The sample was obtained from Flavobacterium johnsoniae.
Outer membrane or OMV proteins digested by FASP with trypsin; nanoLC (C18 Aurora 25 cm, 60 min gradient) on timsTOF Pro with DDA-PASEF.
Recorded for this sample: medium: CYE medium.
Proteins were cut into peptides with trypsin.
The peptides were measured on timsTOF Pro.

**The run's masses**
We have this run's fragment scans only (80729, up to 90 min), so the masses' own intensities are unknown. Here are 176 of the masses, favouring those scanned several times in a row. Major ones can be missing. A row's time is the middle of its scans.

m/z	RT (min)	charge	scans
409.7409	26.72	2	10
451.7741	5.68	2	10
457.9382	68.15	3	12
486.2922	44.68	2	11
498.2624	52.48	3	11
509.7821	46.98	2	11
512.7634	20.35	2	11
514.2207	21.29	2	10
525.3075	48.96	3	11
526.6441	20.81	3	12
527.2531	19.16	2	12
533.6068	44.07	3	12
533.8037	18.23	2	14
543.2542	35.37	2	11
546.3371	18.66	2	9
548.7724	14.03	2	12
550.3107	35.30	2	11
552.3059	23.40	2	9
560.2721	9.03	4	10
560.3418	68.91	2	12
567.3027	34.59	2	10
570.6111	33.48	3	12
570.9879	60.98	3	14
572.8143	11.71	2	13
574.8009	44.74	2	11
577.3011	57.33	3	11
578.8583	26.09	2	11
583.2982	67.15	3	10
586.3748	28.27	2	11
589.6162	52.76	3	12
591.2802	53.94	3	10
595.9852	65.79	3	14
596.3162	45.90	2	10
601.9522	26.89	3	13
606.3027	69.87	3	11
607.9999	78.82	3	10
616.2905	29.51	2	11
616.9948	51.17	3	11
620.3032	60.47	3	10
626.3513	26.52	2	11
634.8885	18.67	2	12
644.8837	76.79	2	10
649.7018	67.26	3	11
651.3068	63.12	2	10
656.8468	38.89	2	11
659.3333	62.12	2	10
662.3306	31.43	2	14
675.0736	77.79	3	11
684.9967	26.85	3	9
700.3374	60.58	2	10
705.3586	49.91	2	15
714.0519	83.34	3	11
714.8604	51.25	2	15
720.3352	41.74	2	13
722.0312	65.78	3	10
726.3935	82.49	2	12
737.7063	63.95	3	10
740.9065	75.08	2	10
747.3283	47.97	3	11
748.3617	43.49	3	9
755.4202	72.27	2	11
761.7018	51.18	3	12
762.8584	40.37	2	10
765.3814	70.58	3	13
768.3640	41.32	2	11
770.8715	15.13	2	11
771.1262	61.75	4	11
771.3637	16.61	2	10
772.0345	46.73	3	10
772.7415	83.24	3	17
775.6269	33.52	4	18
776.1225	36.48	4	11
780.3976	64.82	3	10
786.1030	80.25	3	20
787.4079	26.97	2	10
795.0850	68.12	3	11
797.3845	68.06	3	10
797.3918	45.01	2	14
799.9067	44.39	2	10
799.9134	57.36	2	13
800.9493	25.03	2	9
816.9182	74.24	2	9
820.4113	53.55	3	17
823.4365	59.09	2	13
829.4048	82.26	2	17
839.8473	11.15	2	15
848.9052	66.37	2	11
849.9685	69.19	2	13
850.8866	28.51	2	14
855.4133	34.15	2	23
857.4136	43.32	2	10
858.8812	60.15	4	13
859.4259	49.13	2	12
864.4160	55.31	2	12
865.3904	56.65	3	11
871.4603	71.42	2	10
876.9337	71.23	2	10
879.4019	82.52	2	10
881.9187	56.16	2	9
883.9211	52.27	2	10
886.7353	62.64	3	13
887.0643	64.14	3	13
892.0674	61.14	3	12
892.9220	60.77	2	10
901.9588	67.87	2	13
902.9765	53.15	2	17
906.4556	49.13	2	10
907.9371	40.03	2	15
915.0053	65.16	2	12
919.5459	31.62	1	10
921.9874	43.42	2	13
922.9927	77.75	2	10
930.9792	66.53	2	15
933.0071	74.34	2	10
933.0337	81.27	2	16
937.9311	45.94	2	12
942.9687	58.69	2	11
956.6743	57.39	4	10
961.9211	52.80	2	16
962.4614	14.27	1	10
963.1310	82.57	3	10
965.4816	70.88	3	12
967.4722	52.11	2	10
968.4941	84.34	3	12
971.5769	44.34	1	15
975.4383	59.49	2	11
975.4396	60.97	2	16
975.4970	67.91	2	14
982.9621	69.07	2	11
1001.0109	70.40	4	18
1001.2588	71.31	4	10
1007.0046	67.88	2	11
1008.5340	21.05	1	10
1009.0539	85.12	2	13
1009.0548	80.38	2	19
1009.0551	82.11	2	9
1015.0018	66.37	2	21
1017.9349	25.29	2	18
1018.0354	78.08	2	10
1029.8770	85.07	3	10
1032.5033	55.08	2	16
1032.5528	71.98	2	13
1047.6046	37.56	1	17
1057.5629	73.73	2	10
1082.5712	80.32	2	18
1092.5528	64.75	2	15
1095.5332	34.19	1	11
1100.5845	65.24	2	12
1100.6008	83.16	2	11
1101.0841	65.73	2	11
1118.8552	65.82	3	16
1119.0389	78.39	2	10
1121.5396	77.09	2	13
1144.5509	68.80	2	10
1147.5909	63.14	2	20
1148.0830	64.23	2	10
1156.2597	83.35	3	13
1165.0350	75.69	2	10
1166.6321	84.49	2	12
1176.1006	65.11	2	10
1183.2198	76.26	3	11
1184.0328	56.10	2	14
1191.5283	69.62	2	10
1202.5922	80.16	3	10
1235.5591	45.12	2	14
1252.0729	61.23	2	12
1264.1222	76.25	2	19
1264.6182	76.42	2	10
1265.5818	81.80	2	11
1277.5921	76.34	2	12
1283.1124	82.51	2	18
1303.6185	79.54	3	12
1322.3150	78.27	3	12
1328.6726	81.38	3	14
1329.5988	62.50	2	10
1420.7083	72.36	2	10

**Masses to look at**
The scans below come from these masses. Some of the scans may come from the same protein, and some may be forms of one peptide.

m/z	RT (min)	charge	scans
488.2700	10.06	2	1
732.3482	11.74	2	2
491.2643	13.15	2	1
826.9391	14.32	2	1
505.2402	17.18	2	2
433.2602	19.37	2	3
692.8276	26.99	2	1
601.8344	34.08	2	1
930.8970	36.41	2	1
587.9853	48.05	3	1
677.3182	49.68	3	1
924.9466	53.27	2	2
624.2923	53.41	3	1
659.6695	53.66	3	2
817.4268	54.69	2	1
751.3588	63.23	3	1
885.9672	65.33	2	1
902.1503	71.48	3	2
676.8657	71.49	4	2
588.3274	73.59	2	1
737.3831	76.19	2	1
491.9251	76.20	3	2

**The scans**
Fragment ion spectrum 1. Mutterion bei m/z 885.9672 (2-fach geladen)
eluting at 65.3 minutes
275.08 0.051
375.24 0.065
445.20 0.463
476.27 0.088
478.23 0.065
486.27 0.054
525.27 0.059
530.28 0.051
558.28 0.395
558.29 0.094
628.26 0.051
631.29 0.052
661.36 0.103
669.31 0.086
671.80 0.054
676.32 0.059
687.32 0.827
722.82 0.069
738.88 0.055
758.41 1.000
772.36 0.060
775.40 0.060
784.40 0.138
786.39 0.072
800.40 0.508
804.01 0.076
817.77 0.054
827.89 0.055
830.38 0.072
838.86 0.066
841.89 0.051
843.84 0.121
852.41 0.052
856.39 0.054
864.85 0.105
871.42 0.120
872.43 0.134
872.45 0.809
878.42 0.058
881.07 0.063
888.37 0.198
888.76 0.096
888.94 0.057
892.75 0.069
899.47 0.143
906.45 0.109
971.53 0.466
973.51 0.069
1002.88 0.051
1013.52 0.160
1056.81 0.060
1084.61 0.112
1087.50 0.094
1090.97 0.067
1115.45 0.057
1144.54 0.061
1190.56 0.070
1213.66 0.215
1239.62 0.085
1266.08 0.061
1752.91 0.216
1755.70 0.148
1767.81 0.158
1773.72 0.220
Top candidate: SDLEIEIVNPQGTTVR 90%
Identified fragments: b4 (445.20), y9²⁺ (486.27), a5 (530.28), b5 (558.28), y6 (661.36), b6-H2O (669.31), b6 (687.32), y7 (758.41), b7 (800.40), y8 (872.45), b8 (899.47), y9 (971.53), b9 (1013.52), y10 (1084.61), y11 (1213.66)

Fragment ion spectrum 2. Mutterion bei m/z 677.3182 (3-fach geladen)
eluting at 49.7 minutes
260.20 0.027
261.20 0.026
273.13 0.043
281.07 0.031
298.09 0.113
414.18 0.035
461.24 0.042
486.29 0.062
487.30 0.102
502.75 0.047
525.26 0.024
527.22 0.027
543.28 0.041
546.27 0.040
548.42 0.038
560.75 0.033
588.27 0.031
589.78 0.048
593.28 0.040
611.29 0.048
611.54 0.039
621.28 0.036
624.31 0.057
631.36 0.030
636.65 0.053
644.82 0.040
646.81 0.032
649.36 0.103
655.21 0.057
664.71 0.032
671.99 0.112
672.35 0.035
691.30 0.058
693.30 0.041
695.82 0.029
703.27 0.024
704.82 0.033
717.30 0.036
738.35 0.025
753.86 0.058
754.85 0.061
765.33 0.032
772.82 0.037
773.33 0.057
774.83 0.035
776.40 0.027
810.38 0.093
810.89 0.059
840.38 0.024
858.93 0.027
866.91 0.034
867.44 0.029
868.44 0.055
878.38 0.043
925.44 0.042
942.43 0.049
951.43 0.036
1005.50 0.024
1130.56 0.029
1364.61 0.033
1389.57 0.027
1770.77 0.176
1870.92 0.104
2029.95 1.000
Top candidate: C[Carbamidomethyl]HLIVDNSSSMHYPELK 99%
Identified fragments: y4 (486.29), y8²⁺ (502.75), int HYPE (527.22), y9²⁺ (546.27), y10²⁺ (589.78), y11²⁺ (646.81), y5 (649.36), b12²⁺ (691.30), b6 (738.35), y13²⁺ (753.86), b13²⁺ (772.82), y14²⁺ (810.38), b16²⁺ (942.43), b15 (1770.77), prec (2029.95)

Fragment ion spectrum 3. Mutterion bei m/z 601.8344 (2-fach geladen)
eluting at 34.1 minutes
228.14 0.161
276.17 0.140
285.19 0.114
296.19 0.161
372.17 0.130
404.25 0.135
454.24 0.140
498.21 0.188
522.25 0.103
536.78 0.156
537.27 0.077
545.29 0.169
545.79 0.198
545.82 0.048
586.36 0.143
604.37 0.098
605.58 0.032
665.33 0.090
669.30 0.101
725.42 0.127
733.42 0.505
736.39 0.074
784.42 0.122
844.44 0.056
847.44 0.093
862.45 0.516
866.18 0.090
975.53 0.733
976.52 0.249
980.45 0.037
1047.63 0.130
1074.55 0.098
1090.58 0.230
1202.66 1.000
Top candidate: INLEEVTKEK 99%
Identified fragments: b2 (228.14), y3 (404.25), y9-NH3²⁺ (536.78), y9²⁺ (545.29), y9²⁺ M+1 (545.79), y5-H2O (586.36), y5 (604.37), y6 (733.42), y7-H2O (844.44), y7 (862.45), y8 (975.53)

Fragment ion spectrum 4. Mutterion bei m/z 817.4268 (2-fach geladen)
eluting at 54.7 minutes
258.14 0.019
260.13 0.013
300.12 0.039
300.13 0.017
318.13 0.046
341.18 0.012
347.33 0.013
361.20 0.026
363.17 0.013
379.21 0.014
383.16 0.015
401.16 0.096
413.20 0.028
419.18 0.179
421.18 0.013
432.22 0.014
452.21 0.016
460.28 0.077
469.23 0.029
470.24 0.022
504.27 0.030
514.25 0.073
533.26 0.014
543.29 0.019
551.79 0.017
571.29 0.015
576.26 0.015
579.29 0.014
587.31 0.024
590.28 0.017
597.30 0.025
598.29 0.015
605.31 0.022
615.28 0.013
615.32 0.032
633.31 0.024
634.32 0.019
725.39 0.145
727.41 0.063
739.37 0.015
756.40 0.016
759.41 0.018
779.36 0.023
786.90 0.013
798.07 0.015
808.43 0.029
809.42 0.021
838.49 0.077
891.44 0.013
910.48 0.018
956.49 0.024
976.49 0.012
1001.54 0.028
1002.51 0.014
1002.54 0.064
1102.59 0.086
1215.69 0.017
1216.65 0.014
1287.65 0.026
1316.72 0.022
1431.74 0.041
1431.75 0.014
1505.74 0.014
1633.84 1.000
Top candidate: TTDTITYLHQIAEK 99%
Identified fragments: y2-H2O (258.14), b3-H2O (300.12), b3 (318.13), int LHQ (379.21), b4-H2O (401.16), b4 (419.18), y4 (460.28), b5-H2O (514.25), y9-NH3²⁺ (543.29), y9²⁺ (551.79), b6 (633.31), y6 (725.39), prec-H2O²⁺ (808.43), y7 (838.49), b8-H2O (891.44), y8 (1001.54), y9 (1102.59), y10 (1215.69), b11 (1287.65), y11 (1316.72), y12 (1431.75), prec (1633.84)

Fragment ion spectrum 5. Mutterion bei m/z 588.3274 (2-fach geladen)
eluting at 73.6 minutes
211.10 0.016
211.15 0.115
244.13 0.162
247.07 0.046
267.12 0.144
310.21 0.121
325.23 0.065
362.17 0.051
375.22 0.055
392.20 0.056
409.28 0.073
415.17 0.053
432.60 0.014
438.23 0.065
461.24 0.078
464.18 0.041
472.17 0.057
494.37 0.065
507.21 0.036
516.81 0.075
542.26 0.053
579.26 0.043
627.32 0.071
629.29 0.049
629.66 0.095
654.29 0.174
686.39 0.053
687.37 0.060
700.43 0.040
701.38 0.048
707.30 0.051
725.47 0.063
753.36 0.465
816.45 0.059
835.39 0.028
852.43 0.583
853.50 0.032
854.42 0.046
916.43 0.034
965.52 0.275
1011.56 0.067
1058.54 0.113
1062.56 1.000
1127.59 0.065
Top candidate: LPIVVFDMNK 99%
Identified fragments: b2 (211.15), y2-NH3 (244.13), int PIV (310.21), y3 (392.20), y5 (654.29), y6 (753.36), y7-NH3 (835.39), y7 (852.43), y8 (965.52), y9 (1062.56)

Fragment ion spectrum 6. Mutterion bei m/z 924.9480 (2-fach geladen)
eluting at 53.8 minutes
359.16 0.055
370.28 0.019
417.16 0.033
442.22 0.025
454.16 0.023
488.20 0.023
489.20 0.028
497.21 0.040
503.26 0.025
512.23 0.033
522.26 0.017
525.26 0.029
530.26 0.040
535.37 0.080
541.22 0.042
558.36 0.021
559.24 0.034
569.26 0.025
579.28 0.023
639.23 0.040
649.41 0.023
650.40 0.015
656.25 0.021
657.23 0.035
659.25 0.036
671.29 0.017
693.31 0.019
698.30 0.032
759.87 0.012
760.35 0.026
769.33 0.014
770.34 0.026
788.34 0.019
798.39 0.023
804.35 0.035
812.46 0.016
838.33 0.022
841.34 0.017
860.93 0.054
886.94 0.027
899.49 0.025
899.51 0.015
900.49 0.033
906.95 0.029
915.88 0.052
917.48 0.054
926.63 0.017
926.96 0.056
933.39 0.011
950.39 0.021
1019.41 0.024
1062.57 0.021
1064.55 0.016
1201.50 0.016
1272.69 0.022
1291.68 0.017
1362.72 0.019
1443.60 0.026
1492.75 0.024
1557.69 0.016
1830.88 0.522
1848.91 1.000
Top candidate: QETEADLYSYNFLKK 90%
Identified fragments: b3 (359.16), y3-H2O (370.28), b4 (488.20), y4 (535.37), b5-H2O (541.22), b5 (559.24), y5 (649.41), b6-H2O (656.25), b6-NH3 (657.23), b7-H2O (769.33), y6 (812.46), y14²⁺ (860.93), y7 (899.49), b8-NH3 (933.39), y8 (1062.57), y10-H2O (1272.69), b12-H2O (1443.60), b13-NH3 (1557.69), prec (1848.91)

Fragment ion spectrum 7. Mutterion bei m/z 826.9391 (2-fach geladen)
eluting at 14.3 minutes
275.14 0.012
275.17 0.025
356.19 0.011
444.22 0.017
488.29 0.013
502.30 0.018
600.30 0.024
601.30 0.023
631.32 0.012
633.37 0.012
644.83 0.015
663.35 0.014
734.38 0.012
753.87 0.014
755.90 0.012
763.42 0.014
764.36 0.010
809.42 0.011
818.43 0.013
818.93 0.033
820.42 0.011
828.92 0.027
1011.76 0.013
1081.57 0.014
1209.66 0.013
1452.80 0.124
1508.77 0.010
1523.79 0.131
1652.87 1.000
Top candidate: AEKDGVYKPYVQQK 90%
Identified fragments: y2 (275.17), y4 (502.30), b6 (600.30), b13²⁺ (753.87), prec-NH3²⁺ (818.43), y10 (1209.66), y12 (1452.80), prec (1652.87)

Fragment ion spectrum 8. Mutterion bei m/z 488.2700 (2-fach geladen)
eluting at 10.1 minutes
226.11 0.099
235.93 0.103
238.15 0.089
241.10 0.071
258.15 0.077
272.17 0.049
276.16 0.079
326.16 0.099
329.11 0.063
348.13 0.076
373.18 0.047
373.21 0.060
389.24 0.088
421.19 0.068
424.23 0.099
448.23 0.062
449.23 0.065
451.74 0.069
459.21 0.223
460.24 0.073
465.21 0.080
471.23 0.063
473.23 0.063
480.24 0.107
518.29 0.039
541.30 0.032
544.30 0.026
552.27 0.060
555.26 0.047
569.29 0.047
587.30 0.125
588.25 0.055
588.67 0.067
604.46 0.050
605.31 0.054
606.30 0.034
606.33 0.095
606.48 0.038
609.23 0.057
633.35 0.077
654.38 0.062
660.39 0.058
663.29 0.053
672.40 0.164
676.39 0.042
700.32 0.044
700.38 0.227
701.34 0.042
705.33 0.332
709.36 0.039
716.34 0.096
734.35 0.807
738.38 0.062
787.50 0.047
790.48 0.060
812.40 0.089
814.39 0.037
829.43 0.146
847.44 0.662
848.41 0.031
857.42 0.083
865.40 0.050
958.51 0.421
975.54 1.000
Top candidate: KIESEIEK 99%
Identified fragments: y2-H2O (258.15), y2 (276.16), y3 (389.24), y7²⁺ (424.23), y4 (518.29), b5-H2O (569.29), b5 (587.30), y5 (605.31), b6 (700.38), y6-H2O (716.34), y6 (734.35), b7-NH3 (812.40), b7 (829.43), y7 (847.44), prec (975.54)

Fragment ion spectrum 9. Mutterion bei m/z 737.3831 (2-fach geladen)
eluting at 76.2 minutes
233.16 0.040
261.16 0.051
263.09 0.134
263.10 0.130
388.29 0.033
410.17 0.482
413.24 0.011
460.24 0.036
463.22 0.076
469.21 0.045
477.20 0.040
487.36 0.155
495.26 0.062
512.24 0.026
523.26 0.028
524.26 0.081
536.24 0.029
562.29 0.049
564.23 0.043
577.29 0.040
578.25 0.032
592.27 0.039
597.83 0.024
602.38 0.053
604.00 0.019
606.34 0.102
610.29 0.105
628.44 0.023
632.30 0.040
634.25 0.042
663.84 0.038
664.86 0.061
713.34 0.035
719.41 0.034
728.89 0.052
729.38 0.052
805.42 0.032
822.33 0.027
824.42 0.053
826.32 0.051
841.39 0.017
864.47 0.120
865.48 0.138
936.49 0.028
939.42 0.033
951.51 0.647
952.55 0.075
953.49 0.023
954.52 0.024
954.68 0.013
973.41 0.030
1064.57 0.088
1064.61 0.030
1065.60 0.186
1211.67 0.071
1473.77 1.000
Top candidate: FDFISFDDVLKK 99%
Identified fragments: b2 (263.10), y3 (388.29), b3 (410.17), int FDDV (477.20), y4 (487.36), a4 (495.26), b4 (523.26), b5-H2O (592.27), y10-NH3²⁺ (597.83), y5 (602.38), y10²⁺ (606.34), b5 (610.29), y11²⁺ (663.84), y7 (864.47), y8 (951.51), y9 (1064.61), y10 (1211.67)

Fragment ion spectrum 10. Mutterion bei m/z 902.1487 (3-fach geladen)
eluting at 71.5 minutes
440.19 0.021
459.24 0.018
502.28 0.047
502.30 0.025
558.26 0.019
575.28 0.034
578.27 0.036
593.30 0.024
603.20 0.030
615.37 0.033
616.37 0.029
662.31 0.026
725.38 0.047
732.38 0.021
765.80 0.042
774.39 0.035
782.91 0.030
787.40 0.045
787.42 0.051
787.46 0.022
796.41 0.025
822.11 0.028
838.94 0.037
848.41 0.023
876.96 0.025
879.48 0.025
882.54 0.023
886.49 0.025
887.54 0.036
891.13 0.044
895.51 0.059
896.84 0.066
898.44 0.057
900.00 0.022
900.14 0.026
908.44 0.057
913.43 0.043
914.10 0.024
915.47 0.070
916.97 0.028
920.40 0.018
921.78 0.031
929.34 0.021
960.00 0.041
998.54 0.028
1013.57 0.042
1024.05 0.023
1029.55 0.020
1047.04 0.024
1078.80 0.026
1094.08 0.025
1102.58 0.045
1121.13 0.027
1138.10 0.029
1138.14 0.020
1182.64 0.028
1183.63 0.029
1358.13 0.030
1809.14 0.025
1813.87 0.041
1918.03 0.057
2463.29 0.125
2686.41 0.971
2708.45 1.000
Top candidate: QITSYSIDKDGKLNLIQGDIPVMR 90%
Identified fragments: y4 (502.28), b5-H2O (575.28), b5 (593.30), y5 (615.37), b6-H2O (662.31), b13²⁺ (725.38), y7 (787.40), b15²⁺ (838.94), b16-H2O²⁺ (886.49), y8-NH3 (898.44), b8 (908.44), y8 (915.47), y20²⁺ (1138.10), b17 (1918.03), y22 (2463.29)

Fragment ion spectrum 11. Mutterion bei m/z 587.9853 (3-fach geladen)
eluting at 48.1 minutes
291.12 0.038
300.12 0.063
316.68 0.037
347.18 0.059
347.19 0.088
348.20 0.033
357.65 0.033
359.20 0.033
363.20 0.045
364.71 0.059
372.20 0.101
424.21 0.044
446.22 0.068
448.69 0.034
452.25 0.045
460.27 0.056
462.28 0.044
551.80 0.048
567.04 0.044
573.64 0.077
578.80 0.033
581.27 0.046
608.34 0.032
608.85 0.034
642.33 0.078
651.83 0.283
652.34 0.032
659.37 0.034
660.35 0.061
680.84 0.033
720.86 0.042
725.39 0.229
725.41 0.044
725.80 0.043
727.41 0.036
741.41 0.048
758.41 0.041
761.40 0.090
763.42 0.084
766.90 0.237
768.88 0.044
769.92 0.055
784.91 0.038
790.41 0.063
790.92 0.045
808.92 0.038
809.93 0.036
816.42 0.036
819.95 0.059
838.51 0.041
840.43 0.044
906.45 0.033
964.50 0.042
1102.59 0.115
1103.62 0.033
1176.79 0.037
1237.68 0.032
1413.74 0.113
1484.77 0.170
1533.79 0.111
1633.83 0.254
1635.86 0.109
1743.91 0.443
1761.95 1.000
Relative to scan 4, this peptide measures about 128.10 Da heavier. Shared peaks include that scan's y4, y6, y9 and y9²⁺. Moved by the same mass: scan 4's b3 to 446.22 (b4 here), b6 to 761.40 (b7 here).
Top candidate: KTTDTITYLHQIAEK 99%
Identified fragments: y3 (347.19), y6²⁺ (363.20), b7-H2O²⁺ (372.20), b4 (446.22), y4 (460.27), y9²⁺ (551.80), b10-H2O²⁺ (578.80), y10²⁺ (608.34), b6-H2O (642.33), b11²⁺ (651.83), b6 (660.35), y6 (725.39), b7 (761.40), y13²⁺ (766.90), y14-NH3²⁺ (808.92), b8-H2O (906.45), y9 (1102.59), y12-H2O (1413.74), y14 (1633.83)

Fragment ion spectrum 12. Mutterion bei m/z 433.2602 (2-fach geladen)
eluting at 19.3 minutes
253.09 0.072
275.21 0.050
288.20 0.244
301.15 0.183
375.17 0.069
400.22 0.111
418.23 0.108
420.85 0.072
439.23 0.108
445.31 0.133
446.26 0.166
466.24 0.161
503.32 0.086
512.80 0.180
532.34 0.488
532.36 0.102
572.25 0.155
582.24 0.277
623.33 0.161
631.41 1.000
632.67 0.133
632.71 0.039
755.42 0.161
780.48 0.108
Top candidate: SFVKEKK 85%
Identified fragments: y2 (275.21), y4 (532.34), y5 (631.41)

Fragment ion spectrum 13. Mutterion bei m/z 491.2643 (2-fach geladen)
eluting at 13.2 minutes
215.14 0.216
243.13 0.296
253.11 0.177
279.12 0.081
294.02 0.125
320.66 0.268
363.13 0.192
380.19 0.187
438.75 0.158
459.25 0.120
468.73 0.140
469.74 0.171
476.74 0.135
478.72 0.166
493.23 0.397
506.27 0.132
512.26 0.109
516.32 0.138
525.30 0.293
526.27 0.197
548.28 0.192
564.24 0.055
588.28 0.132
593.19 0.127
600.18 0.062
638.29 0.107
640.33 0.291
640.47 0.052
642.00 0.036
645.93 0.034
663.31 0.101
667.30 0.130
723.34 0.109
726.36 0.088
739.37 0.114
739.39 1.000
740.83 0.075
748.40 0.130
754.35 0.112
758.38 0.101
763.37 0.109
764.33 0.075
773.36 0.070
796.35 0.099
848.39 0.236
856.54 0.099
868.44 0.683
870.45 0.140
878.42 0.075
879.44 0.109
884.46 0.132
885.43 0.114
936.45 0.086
Top candidate: IEVDYSKK 95%
Identified fragments: a2 (215.14), b2 (243.13), y5²⁺ (320.66), y4 (525.30), y5 (640.33), y6 (739.39), y7 (868.44)

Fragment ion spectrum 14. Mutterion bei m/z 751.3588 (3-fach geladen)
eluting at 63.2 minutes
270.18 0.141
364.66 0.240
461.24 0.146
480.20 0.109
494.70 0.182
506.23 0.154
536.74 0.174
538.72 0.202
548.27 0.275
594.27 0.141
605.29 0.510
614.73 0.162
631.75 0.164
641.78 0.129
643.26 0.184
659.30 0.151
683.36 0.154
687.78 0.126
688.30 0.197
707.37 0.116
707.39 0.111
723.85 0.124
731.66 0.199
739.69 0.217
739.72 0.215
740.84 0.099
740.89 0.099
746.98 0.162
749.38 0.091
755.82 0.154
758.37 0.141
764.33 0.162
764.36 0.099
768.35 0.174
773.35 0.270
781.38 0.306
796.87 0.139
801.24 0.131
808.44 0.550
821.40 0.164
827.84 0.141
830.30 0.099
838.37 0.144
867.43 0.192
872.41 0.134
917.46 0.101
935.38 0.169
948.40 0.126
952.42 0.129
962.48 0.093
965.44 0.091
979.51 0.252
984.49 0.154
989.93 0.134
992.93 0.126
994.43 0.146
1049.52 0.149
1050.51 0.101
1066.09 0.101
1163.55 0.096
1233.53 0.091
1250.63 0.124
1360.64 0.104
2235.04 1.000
Top candidate: VTHC[Carbamidomethyl]IFNAENSGNTFVQWK 90%
Identified fragments: b4-H2O (480.20), b9²⁺ (536.74), y5 (707.39), b6 (758.37), b14-H2O²⁺ (764.33), b14²⁺ (773.35), y6 (808.44), y14²⁺ (821.40), b15-NH3²⁺ (838.37), b7 (872.41), y8-NH3 (962.48), y8 (979.51), y9-NH3 (1049.52), y10-NH3 (1163.55)

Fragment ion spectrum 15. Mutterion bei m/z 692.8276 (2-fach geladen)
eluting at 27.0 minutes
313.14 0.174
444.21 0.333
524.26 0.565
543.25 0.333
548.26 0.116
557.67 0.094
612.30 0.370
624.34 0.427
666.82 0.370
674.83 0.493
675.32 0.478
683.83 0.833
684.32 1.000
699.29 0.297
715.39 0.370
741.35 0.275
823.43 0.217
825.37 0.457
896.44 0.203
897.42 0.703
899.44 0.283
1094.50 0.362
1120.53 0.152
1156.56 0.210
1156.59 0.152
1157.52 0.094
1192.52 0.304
Top candidate: LWNETPASHSDK 90%
Identified fragments: b4 (543.25), prec-H2O²⁺ (683.83), prec-NH3²⁺ (684.32), b6 (741.35), y8-NH3 (825.37), b8 (899.44)

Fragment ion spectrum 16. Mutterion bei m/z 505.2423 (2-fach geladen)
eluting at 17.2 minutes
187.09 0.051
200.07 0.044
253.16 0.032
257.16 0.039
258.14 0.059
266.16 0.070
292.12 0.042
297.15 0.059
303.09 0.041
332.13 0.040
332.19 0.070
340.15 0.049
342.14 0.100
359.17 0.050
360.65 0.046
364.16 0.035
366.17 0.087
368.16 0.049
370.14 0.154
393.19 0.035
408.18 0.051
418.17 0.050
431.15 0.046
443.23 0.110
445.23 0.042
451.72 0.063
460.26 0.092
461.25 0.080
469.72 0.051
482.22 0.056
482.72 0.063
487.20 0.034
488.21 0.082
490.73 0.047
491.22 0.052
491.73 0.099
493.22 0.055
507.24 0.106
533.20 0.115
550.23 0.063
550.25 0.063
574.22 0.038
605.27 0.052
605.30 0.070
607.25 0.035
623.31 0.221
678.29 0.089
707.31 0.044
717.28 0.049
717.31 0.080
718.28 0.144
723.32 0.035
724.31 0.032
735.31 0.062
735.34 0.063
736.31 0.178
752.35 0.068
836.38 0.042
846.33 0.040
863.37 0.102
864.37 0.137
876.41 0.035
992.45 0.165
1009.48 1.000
Top candidate: unknown

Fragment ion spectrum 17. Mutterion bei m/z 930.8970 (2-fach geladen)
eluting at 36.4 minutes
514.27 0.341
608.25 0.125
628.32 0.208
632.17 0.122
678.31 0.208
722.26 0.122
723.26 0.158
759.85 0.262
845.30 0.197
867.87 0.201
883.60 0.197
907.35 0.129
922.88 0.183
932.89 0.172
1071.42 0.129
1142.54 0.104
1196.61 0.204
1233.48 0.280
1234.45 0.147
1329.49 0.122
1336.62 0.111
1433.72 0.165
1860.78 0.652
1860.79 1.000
Top candidate: AGFDDTDGQYYNPQNR 90%
Identified fragments: y4 (514.27), y5 (628.32), y11²⁺ (678.31), b7 (722.26), b9 (907.35), b11 (1233.48), b12-H2O (1329.49), prec (1860.79)

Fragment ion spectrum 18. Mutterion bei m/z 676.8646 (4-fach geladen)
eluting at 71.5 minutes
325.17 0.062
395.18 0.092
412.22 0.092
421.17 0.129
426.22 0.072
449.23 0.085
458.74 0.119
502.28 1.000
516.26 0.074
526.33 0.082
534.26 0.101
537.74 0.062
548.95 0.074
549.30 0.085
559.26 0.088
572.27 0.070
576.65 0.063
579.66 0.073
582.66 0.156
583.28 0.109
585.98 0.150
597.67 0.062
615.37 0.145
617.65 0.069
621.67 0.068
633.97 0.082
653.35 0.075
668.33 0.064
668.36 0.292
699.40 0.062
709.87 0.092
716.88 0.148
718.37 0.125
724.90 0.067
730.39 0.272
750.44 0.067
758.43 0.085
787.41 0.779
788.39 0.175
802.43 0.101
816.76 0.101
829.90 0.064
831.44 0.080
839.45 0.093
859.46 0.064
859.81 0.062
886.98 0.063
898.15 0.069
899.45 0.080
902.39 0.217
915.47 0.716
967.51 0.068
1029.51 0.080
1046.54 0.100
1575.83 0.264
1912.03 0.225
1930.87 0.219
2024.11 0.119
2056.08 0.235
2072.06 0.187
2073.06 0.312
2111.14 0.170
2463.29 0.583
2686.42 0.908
The same neutral mass as scan 10, in a different charge state and at about the same time. Recurring here: that scan's y4, y5, y7, y8 and y22.
Top candidate: QITSYSIDKDGKLNLIQGDIPVMR 90%
Identified fragments: b4-H2O (412.22), y8-H2O²⁺ (449.23), y4 (502.28), y5 (615.37), y6 (730.39), y7 (787.41), y23³⁺ (859.46), b16-NH3²⁺ (886.98), y8 (915.47), y17 (1912.03), b19-H2O (2072.06), b19-NH3 (2073.06), y22 (2463.29)

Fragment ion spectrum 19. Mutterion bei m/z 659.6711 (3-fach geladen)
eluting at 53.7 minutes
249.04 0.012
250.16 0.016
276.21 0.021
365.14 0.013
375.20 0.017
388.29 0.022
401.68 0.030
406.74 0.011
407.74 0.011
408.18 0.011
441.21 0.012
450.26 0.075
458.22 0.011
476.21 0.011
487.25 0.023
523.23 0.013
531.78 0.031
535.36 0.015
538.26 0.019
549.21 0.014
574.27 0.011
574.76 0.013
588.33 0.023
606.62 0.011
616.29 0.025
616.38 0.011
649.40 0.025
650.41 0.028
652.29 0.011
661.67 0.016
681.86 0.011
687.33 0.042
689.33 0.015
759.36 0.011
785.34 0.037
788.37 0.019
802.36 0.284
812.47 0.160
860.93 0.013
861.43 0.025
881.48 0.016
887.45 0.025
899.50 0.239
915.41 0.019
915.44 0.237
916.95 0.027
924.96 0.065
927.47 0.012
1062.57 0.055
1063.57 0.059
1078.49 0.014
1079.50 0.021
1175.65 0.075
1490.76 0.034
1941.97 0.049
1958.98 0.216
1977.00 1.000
Compared with scan 6, this peptide measures about 128.11 Da heavier. The peaks in common include scan 6's y4, y5, y6, y7, y8 and y14²⁺. Moved by the same mass: that scan's b4 to 616.29 (b5 here).
Top candidate: KQETEADLYSYNFLKK 99%
Identified fragments: int NFL (375.20), y3 (388.29), b7²⁺ (401.68), y6²⁺ (406.74), y7²⁺ (450.26), b8²⁺ (458.22), b4 (487.25), y8²⁺ (531.78), y4 (535.36), b10-H2O²⁺ (574.27), b10-NH3²⁺ (574.76), y9²⁺ (588.33), b5 (616.29), y5 (649.40), b6 (687.33), b7-NH3 (785.34), b7 (802.36), y6 (812.47), y14²⁺ (860.93), y14²⁺ M+1 (861.43), y7-H2O (881.48), a8 (887.45), y7 (899.50), b8 (915.44), y15²⁺ (924.96), y8 (1062.57), y8 M+1 (1063.57), b9 (1078.49), y9 (1175.65), y12 (1490.76), prec (1977.00)

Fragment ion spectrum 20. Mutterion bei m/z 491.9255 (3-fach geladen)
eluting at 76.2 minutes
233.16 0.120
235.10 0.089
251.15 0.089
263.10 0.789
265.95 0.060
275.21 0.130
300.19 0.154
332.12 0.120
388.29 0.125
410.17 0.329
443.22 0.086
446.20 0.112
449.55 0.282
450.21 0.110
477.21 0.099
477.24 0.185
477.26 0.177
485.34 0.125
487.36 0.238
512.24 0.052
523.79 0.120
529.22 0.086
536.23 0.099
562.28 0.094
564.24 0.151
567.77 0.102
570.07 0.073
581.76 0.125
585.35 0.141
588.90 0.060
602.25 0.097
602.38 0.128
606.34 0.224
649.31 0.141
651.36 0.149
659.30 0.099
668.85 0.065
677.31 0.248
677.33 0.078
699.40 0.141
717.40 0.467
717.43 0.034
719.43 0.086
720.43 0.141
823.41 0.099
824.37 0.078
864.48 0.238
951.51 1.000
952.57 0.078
The same neutral mass as scan 9, in a different charge state and at about the same time. Recurring here: that scan's b2, b3, y3, y4, y5, y7, y8 and y10²⁺.
Top candidate: FDFISFDDVLKK 99%
Identified fragments: a2 (235.10), b2 (263.10), y2 (275.21), y3 (388.29), b3 (410.17), y4 (487.36), y9-H2O²⁺ (523.79), y5-NH3 (585.35), y5 (602.38), y10²⁺ (606.34), y6-H2O (699.40), y6 (717.40), y7 (864.48), y8 (951.51)

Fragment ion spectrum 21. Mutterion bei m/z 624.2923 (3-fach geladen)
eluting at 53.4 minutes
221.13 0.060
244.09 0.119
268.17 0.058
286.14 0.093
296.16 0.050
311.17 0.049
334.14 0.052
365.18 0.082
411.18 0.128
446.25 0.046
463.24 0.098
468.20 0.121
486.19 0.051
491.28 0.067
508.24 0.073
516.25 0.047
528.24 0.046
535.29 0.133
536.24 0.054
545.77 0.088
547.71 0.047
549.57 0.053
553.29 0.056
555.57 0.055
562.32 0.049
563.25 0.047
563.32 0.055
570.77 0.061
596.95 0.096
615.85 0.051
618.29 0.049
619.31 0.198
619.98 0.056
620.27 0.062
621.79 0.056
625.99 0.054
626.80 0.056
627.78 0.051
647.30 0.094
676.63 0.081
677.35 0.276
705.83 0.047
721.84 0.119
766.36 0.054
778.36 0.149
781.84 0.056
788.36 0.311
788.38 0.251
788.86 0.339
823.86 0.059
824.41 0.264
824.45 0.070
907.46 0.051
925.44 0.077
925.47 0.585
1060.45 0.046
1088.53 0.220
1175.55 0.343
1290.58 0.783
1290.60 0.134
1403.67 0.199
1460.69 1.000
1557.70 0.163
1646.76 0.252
Top candidate: unassigned

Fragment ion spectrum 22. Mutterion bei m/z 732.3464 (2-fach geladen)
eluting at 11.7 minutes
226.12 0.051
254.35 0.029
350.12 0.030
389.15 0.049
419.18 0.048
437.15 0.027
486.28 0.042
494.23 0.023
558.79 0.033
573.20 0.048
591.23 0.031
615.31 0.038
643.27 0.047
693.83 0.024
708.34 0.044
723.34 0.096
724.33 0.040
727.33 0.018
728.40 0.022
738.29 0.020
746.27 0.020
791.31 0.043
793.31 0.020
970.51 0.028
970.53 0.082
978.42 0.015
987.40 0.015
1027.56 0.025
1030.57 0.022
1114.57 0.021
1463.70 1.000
Top candidate: SMMSGPQANTSKPK 90%
Identified fragments: b3 (350.12), b4 (437.15), b6 (591.23), prec-H2O²⁺ (723.34), y7-NH3 (728.40), y9 (970.53), b10-H2O (987.40), y10 (1027.56), y11 (1114.57), prec (1463.70)

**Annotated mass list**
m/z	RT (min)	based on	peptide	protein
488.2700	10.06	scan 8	KIESEIEK	DUF58 domain-containing protein (A5FK90)
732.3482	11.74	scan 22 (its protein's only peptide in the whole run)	SMMSGPQANTSKPK	DUF4168 domain-containing protein (A0A1M5JGB3) (rests on one peptide)
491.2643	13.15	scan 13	IEVDYSKK	Outer membrane protein-like protein (A5FCU8)
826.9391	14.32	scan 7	AEKDGVYKPYVQQK	Putative metalloprotease (A0A1M5KTU8)
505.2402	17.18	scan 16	not assigned	-
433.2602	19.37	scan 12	SFVKEKK	Smr domain-containing protein (A0A1M5P6Y6)
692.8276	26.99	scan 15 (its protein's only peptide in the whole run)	LWNETPASHSDK	FecR family protein (A0A1M5KM28) (rests on one peptide)
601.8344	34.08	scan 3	INLEEVTKEK	Smr domain-containing protein (A0A1M5P6Y6)
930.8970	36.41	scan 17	AGFDDTDGQYYNPQNR	Outer membrane protein-like protein (A5FCU8)
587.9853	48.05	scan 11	KTTDTITYLHQIAEK	DUF58 domain-containing protein (A5FK90)
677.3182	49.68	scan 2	C[Carbamidomethyl]HLIVDNSSSMHYPELK	DUF58 domain-containing protein (A5FK90)
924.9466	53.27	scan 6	QETEADLYSYNFLKK	Putative metalloprotease (A0A1M5KTU8)
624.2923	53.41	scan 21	not assigned	-
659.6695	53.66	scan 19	KQETEADLYSYNFLKK	Putative metalloprotease (A0A1M5KTU8)
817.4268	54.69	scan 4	TTDTITYLHQIAEK	DUF58 domain-containing protein (A5FK90)
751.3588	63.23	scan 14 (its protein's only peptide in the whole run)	VTHC[Carbamidomethyl]IFNAENSGNTFVQWK	Candidate beta-glycosyltransferase Glycosyltransferase family 2 (A5FN68) (rests on one peptide)
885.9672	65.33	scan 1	SDLEIEIVNPQGTTVR	Proprotein convertase, P (A5FLU4)
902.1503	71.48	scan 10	QITSYSIDKDGKLNLIQGDIPVMR	DUF306 domain-containing protein (A5FNB6)
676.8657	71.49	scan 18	QITSYSIDKDGKLNLIQGDIPVMR	DUF306 domain-containing protein (A5FNB6)
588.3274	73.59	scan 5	LPIVVFDMNK	pyrH
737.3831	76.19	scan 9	FDFISFDDVLKK	pyrH
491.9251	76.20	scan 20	FDFISFDDVLKK	pyrH

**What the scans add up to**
- Scans 2, 4, 8 and 11: 4 peptides of DUF58 domain-containing protein (Fjoh_1349, A5FK90). These scans cover residues 2-9, 82-98 and 169-183 of its 308 residues.
- Scans 3 and 12: 2 peptides of Smr domain-containing protein (SAMN05444388_105254, A0A1M5P6Y6). These scans cover residues 60-69 and 76-82 of its 183 residues.
- Scans 5, 9 and 20: 2 peptides of Uridylate kinase (pyrH, A0A1M5TEC9). These scans cover residues 178-189 and 207-216 of its 235 residues.
- Scans 6, 7 and 19: 3 peptides of Putative metalloprotease (SAMN05444388_103210, A0A1M5KTU8). These scans cover residues 189-204 and 252-265 of its 290 residues.
- Scans 13 and 17: 2 peptides of Outer membrane protein-like protein (Fjoh_3959, A5FCU8). These scans cover residues 77-84 and 111-126 of its 472 residues.